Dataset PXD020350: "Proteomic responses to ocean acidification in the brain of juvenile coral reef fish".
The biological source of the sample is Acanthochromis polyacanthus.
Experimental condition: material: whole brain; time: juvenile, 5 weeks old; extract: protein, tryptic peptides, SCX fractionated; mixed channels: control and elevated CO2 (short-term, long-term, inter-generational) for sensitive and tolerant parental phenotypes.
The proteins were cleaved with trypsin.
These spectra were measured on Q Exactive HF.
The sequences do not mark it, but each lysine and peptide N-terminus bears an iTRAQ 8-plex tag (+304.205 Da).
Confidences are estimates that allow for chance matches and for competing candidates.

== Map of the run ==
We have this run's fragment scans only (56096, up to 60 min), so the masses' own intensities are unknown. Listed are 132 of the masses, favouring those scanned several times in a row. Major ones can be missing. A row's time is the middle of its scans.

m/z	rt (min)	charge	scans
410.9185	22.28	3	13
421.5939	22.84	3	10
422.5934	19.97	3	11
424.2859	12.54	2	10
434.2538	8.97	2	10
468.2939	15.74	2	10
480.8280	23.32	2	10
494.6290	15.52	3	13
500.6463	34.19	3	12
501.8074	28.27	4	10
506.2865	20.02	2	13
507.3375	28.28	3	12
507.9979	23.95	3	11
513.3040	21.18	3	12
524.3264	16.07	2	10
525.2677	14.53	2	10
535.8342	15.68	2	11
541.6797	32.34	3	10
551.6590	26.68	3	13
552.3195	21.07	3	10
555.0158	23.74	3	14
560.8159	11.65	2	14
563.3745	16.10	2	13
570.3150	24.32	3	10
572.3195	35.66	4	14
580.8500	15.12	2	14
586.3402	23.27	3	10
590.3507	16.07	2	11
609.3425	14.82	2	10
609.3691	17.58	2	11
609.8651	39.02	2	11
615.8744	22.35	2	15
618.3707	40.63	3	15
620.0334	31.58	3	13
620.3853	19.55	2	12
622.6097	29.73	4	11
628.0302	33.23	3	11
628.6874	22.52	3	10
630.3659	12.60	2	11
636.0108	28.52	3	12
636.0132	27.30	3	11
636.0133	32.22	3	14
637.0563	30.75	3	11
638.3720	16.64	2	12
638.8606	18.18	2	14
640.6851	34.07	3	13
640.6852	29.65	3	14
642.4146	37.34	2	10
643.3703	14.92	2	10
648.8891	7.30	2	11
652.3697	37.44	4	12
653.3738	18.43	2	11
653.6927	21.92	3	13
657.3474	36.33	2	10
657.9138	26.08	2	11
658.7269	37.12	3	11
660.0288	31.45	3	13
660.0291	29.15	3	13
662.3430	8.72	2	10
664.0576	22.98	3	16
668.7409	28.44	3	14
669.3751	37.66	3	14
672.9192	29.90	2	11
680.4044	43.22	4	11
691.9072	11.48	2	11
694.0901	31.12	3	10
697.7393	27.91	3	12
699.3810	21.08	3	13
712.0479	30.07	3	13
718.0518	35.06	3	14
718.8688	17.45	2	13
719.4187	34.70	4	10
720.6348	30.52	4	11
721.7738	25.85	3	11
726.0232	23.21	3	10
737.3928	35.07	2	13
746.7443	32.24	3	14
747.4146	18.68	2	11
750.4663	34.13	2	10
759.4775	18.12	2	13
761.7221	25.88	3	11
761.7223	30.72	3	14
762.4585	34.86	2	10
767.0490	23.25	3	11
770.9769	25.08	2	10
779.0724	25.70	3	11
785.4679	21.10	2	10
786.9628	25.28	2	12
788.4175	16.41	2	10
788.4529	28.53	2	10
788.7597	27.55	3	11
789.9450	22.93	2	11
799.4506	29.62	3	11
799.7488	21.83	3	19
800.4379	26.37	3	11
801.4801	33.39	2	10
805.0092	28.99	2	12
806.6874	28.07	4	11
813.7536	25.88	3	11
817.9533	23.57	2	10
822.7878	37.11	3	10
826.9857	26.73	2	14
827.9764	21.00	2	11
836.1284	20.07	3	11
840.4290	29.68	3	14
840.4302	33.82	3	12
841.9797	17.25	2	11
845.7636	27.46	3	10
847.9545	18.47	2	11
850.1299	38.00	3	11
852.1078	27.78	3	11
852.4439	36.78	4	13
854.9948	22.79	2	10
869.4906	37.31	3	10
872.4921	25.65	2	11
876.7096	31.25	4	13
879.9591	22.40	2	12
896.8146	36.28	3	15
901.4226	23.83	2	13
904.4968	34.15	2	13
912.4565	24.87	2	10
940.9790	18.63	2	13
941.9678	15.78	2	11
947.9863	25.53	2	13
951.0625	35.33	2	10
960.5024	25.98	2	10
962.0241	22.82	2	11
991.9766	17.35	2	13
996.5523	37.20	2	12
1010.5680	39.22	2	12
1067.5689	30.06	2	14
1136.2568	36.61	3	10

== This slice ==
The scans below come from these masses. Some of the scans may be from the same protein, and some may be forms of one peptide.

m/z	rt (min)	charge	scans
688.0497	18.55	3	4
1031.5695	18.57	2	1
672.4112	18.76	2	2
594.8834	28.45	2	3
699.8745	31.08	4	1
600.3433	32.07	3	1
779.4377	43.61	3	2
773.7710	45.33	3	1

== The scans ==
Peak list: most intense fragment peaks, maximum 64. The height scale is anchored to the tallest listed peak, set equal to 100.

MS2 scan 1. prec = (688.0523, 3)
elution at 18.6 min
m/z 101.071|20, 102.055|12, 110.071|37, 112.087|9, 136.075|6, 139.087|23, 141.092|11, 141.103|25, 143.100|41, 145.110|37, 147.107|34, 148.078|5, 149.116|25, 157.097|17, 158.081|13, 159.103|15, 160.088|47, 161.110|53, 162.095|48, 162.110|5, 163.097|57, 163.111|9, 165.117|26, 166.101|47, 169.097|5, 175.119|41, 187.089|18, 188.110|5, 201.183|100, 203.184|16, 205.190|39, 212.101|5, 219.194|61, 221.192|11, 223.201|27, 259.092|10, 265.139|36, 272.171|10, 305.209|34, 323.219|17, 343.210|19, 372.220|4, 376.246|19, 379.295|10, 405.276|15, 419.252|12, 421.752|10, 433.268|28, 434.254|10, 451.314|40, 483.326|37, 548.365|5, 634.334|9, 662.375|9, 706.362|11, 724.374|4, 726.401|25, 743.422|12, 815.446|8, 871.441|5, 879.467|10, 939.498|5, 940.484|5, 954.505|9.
Rank 1: QTQTQTVEVPFRPAR, probability 90%
Source protein: Cytoplasmic aconitate hydratase (A0A3Q1G6C3)
Peak identities: 175.12 = y1+, 305.21 = cleaved tag, 433.27 = b1+, 726.40 = y6-NH3+, 101.07 = imm(Q), 343.21 = y3+, 405.28 = a1+, 102.06 = imm(E), 743.42 = y6+, 421.75 = y7++, 954.51 = y8-NH3+, 662.38 = b3+, 112.09 = imm(R-NH3), 815.45 = y14++, 372.22 = y6++

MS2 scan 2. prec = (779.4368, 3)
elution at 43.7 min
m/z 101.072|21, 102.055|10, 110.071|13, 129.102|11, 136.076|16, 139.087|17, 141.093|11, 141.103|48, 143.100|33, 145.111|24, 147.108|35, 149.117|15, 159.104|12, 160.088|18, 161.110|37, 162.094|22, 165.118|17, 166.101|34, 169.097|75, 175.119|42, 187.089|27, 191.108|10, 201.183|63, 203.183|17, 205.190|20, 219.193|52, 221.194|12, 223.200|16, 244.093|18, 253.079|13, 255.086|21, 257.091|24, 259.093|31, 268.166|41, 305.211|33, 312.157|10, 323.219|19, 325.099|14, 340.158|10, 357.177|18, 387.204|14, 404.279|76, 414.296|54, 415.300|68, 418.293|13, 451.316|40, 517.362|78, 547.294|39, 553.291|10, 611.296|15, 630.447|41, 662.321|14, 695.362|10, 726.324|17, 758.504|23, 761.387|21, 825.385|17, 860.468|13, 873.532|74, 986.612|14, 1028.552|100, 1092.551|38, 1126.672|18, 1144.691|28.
Rank 1: VILQDLTGVPAVVDFAAM(+15.99)R as its M+1 isotope, probability 99%
Source protein: Cytoplasmic aconitate hydratase (A0A3Q1G6C3)
Peak identities: 1028.55 = y10-CH4SO+, 517.36 = b2+, 404.28 = b1+, 873.53 = b5+, 175.12 = y1+, 630.45 = b3+, 268.17 = internal VPA, 547.29 = y5-CH4SO+, 1092.55 = y10+, 305.21 = cleaved tag, 1144.69 = b8+, 758.50 = b4+, 761.39 = y7-CH4SO+, 101.07 = imm(Q), 357.18 = internal LQD, 1126.67 = b8-H2O+, 726.32 = y6+, 825.39 = y7+, 611.30 = y5+, 986.61 = b6+, 662.32 = y6-CH4SO+

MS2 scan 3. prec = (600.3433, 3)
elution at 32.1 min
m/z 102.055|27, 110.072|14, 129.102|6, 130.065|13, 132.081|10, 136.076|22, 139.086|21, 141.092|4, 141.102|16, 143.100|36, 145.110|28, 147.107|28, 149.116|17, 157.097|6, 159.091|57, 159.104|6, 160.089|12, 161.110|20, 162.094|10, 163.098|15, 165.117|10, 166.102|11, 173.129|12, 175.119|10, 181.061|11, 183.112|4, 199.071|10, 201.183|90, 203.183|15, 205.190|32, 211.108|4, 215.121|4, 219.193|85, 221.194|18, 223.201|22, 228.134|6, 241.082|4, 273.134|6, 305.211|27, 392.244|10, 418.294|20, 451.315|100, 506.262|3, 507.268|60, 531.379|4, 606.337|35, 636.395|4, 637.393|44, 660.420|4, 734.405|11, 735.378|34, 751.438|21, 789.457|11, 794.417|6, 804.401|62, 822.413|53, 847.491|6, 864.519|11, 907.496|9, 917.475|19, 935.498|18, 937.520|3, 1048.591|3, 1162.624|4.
Rank 1: SDVESILNWK, probability 99%
Source protein: Cytoplasmic aconitate hydratase (A0A3Q1G6C3)
Peak identities: 451.32 = y1+, 804.40 = b5-H2O+, 507.27 = b2+, 159.09 = imm(W), 822.41 = b5+, 637.39 = y2+, 606.34 = b3+, 735.38 = b4+, 102.06 = imm(E), 305.21 = cleaved tag, 751.44 = y3+, 917.48 = b6-H2O+, 935.50 = b6+, 864.52 = y4+, 734.41 = y3-NH3+, 392.24 = b1+, 907.50 = a6+, 228.13 = internal LN, 847.49 = y4-NH3+, 794.42 = a5+, 1162.62 = b8+, 1048.59 = b7+

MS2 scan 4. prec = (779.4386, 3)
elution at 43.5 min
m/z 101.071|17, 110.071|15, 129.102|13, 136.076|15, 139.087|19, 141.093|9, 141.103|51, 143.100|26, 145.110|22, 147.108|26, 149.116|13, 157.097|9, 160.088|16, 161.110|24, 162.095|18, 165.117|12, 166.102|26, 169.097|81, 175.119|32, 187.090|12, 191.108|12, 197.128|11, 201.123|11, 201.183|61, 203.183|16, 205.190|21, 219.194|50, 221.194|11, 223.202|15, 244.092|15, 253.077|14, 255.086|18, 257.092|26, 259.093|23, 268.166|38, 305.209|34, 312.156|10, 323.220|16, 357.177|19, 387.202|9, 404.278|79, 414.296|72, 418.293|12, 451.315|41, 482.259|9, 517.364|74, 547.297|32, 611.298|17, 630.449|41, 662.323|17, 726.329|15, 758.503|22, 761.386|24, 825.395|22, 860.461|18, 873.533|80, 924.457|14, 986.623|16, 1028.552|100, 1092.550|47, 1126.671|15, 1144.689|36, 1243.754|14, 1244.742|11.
Rank 1: VILQDLTGVPAVVDFAAM(+15.99)R as its M+1 isotope, probability 99%
Source protein: Cytoplasmic aconitate hydratase (A0A3Q1G6C3)
Peak identities: 1028.55 = y10-CH4SO+, 873.53 = b5+, 404.28 = b1+, 517.36 = b2+, 1092.55 = y10+, 630.45 = b3+, 268.17 = internal VPA, 1144.69 = b8+, 175.12 = y1+, 547.30 = y5-CH4SO+, 758.50 = b4+, 825.40 = y7+, 357.18 = internal LQD, 860.46 = y8-CH4SO+, 101.07 = imm(Q), 611.30 = y5+, 662.32 = y6-CH4SO+, 986.62 = b6+, 726.33 = y6+, 1126.67 = b8-H2O+, 1243.75 = b9+, 924.46 = y8+, 482.26 = internal PAVVD

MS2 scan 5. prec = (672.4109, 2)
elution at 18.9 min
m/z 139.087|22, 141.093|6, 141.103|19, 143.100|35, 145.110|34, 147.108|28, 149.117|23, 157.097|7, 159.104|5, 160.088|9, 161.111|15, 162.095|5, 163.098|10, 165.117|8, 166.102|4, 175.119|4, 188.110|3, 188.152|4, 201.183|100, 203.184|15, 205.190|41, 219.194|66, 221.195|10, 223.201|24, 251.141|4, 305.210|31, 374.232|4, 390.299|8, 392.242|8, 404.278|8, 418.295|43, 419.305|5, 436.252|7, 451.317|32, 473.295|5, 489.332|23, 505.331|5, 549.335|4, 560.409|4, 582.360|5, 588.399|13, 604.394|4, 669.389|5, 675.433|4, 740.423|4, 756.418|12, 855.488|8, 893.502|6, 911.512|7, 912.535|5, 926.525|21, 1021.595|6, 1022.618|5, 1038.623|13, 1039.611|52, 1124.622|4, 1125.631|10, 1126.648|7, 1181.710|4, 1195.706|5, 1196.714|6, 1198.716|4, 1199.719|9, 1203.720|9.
Rank 1: IAVSSMK, probability 99%
Source protein: Cytoplasmic aconitate hydratase (A0A3Q1G6C3)
Peak identities: 418.30 = b1+, 451.32 = y1+, 305.21 = cleaved tag, 489.33 = b2+, 926.53 = y6+, 588.40 = b3+, 756.42 = y4+, 855.49 = y5+, 390.30 = a1+, 893.50 = b6+, 669.39 = y3+, 582.36 = y2+, 675.43 = b4+, 560.41 = a3+

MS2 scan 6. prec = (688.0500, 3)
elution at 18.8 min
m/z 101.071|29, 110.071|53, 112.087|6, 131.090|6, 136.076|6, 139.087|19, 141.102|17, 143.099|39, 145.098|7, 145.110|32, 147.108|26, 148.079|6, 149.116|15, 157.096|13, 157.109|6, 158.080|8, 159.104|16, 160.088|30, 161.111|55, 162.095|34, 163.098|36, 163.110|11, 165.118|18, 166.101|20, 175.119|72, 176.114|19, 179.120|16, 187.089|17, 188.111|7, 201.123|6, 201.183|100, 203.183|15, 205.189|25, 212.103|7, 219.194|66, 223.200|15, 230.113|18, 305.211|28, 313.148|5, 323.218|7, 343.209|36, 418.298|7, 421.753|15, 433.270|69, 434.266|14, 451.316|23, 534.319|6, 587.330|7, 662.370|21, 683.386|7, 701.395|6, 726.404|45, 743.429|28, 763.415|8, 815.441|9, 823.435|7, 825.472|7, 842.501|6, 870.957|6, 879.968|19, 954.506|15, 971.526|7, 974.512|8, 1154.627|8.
The same precursor as scan 1 and at about the same time. The peaks in common include that scan's b1+, b3+, y1+, y3+, y6+, y7++ and y14++.
Rank 1: QTQTQTVEVPFRPAR, probability 99%
Source protein: Cytoplasmic aconitate hydratase (A0A3Q1G6C3)
Peak identities: 175.12 = y1+, 433.27 = b1+, 726.40 = y6-NH3+, 343.21 = y3+, 101.07 = imm(Q), 743.43 = y6+, 305.21 = cleaved tag, 662.37 = b3+, 954.51 = y8-NH3+, 421.75 = y7++, 815.44 = y14++, 1154.63 = y10-NH3+, 763.42 = b4+, 974.51 = b6-H2O+, 825.47 = y7-NH3+, 971.53 = y8+, 842.50 = y7+, 157.11 = y1-H2O+, 112.09 = imm(R-NH3), 534.32 = b2+

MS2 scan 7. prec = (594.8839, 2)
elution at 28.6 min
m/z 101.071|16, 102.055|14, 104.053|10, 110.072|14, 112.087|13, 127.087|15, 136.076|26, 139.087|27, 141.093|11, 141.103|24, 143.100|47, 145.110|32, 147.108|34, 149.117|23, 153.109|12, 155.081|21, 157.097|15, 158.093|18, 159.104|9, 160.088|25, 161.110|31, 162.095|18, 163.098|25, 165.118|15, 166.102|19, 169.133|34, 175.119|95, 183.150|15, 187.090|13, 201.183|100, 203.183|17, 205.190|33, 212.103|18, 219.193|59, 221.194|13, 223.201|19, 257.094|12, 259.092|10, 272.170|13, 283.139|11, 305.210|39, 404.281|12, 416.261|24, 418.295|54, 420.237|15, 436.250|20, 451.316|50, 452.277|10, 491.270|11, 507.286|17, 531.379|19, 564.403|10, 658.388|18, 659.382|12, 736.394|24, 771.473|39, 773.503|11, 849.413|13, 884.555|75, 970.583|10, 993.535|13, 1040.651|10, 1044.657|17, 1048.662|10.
Rank 1: LLLEAAVR, probability 99%
Source protein: Cytoplasmic aconitate hydratase (A0A3Q1G6C3)
Peak identities: 175.12 = y1+, 418.30 = b1+, 771.47 = y7+, 305.21 = cleaved tag, 416.26 = y4+, 531.38 = b2+, 658.39 = y6+, 158.09 = y1-NH3+, 102.06 = imm(E), 112.09 = imm(R-NH3), 773.50 = b4+

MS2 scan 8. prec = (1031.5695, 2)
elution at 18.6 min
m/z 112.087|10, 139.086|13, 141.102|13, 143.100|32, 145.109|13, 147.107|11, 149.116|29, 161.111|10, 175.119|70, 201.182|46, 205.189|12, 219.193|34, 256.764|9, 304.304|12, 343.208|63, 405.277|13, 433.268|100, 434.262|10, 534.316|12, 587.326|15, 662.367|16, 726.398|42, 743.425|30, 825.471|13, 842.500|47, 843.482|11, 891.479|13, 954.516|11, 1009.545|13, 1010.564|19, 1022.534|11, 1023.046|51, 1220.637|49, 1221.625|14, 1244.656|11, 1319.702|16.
The same neutral mass as scan 6, in a different charge state and at about the same time. The peaks in common include scan 6's b1+, b2+, b3+, y1+, y3+, y6+ and y7+.
Rank 1: QTQTQTVEVPFRPAR, probability 99%
Source protein: Cytoplasmic aconitate hydratase (A0A3Q1G6C3)
Peak identities: 433.27 = b1+, 175.12 = y1+, 343.21 = y3+, 1023.05 = prec-NH3++, 1220.64 = b8+, 842.50 = y7+, 726.40 = y6-NH3+, 743.43 = y6+, 1319.70 = b9+, 662.37 = b3+, 825.47 = y7-NH3+, 405.28 = a1+, 891.48 = b5+, 534.32 = b2+, 954.52 = y8-NH3+, 112.09 = imm(R-NH3)

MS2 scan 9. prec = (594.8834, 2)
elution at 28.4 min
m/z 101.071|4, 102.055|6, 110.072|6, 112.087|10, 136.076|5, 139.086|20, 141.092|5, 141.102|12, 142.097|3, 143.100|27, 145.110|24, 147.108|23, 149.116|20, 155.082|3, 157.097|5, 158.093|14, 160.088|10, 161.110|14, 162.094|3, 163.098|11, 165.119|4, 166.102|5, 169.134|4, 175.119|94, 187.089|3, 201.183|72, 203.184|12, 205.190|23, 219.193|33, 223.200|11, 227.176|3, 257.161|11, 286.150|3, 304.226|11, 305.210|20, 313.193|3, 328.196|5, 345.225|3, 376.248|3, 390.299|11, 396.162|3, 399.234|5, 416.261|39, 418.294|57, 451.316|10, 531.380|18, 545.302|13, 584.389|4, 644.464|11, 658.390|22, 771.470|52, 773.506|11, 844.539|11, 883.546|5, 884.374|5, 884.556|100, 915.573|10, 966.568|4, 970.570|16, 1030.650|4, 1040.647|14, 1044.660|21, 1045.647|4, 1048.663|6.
Same precursor as scan 7 and at about the same time. Recurring here: that scan's b1+, b2+, b4+, y1+, y4+, y6+ and y7+.
Rank 1: LLLEAAVR, probability 99%
Source protein: Cytoplasmic aconitate hydratase (A0A3Q1G6C3)
Peak identities: 175.12 = y1+, 418.29 = b1+, 771.47 = y7+, 416.26 = y4+, 658.39 = y6+, 305.21 = cleaved tag, 531.38 = b2+, 158.09 = y1-NH3+, 545.30 = y5+, 257.16 = y2-NH3+, 844.54 = b5+, 773.51 = b4+, 644.46 = b3+, 390.30 = a1+, 915.57 = b6+, 112.09 = imm(R-NH3), 102.06 = imm(E), 328.20 = y3-NH3+, 399.23 = y4-NH3+, 345.23 = y3+

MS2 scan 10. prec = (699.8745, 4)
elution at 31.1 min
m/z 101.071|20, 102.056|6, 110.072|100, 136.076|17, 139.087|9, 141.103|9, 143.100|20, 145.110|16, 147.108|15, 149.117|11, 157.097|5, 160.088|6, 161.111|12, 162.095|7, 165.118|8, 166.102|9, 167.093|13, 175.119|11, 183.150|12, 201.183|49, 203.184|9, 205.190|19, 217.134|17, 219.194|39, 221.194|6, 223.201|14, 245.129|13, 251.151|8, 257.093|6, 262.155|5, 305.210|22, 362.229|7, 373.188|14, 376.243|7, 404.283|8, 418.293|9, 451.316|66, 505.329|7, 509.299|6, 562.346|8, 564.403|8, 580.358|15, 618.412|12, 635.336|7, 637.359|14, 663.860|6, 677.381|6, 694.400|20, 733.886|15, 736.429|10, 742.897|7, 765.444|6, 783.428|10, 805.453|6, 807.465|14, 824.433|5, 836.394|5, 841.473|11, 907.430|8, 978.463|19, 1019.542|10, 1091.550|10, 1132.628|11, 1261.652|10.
Rank 1: GFQVAPDLHGASVPFQFNEK, probability 99%
Source protein: Cytoplasmic aconitate hydratase (A0A3Q1G6C3)
Peak identities: 110.07 = imm(H), 451.32 = y1+, 305.21 = cleaved tag, 101.07 = imm(Q), 694.40 = y3+, 580.36 = y2+, 733.89 = b12-H2O++, 637.36 = b3+, 807.47 = b5+, 373.19 = internal PFQ, 841.47 = y4+, 1132.63 = b8+, 783.43 = b13-H2O++, 1019.54 = b7+, 736.43 = b4+, 562.35 = y2-H2O+, 742.90 = b12++, 635.34 = b9++, 362.23 = b1+, 509.30 = b2+, 663.86 = b10++, 102.06 = imm(E), 677.38 = y3-NH3+, 824.43 = y4-NH3+

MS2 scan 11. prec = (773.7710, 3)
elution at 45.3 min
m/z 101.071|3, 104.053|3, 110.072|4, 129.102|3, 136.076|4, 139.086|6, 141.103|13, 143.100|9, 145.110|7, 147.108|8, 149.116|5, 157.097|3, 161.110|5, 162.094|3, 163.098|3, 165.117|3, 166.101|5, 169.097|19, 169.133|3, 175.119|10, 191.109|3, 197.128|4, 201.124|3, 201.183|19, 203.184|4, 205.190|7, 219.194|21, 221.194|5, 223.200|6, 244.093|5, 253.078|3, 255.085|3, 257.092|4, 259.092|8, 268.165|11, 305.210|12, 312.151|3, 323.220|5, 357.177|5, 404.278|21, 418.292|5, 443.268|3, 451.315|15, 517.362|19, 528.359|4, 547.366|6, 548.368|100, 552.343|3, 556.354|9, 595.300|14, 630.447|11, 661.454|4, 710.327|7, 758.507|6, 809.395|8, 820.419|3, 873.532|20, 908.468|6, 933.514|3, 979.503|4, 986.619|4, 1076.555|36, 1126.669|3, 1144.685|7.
Rank 1: VILQDLTGVPAVVDFAAMR, probability 99%
Source protein: Cytoplasmic aconitate hydratase (A0A3Q1G6C3)
Peak identities: 1076.56 = y10+, 404.28 = b1+, 873.53 = b5+, 517.36 = b2+, 595.30 = y5+, 305.21 = cleaved tag, 630.45 = b3+, 268.17 = internal VPA, 175.12 = y1+, 809.40 = y7+, 710.33 = y6+, 1144.69 = b8+, 908.47 = y8+, 758.51 = b4+, 357.18 = internal LQD, 979.50 = y9+, 986.62 = b6+, 1126.67 = b8-H2O+, 101.07 = imm(Q), 104.05 = imm(M)

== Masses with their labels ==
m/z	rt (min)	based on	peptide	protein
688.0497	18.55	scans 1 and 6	QTQTQTVEVPFRPAR	Cytoplasmic aconitate hydratase (A0A3Q1G6C3)
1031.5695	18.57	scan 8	QTQTQTVEVPFRPAR	Cytoplasmic aconitate hydratase (A0A3Q1G6C3)
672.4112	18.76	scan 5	IAVSSMK	Cytoplasmic aconitate hydratase (A0A3Q1G6C3)
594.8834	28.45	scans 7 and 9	LLLEAAVR	Cytoplasmic aconitate hydratase (A0A3Q1G6C3)
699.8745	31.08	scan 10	GFQVAPDLHGASVPFQFNEK	Cytoplasmic aconitate hydratase (A0A3Q1G6C3)
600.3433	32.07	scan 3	SDVESILNWK	Cytoplasmic aconitate hydratase (A0A3Q1G6C3)
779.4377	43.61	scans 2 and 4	VILQDLTGVPAVVDFAAM(+15.99)R as its M+1 isotope	Cytoplasmic aconitate hydratase (A0A3Q1G6C3)
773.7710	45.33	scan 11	VILQDLTGVPAVVDFAAMR	Cytoplasmic aconitate hydratase (A0A3Q1G6C3)

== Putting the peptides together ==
- Scans 1, 2, 3, 4, 5, 6, 7, 8, 9, 10 and 11: 6 peptides of Cytoplasmic aconitate hydratase (A0A3Q1G6C3). These scans cover residues 45-52, 62-105, 384-390 and 405-424 of its 894 residues.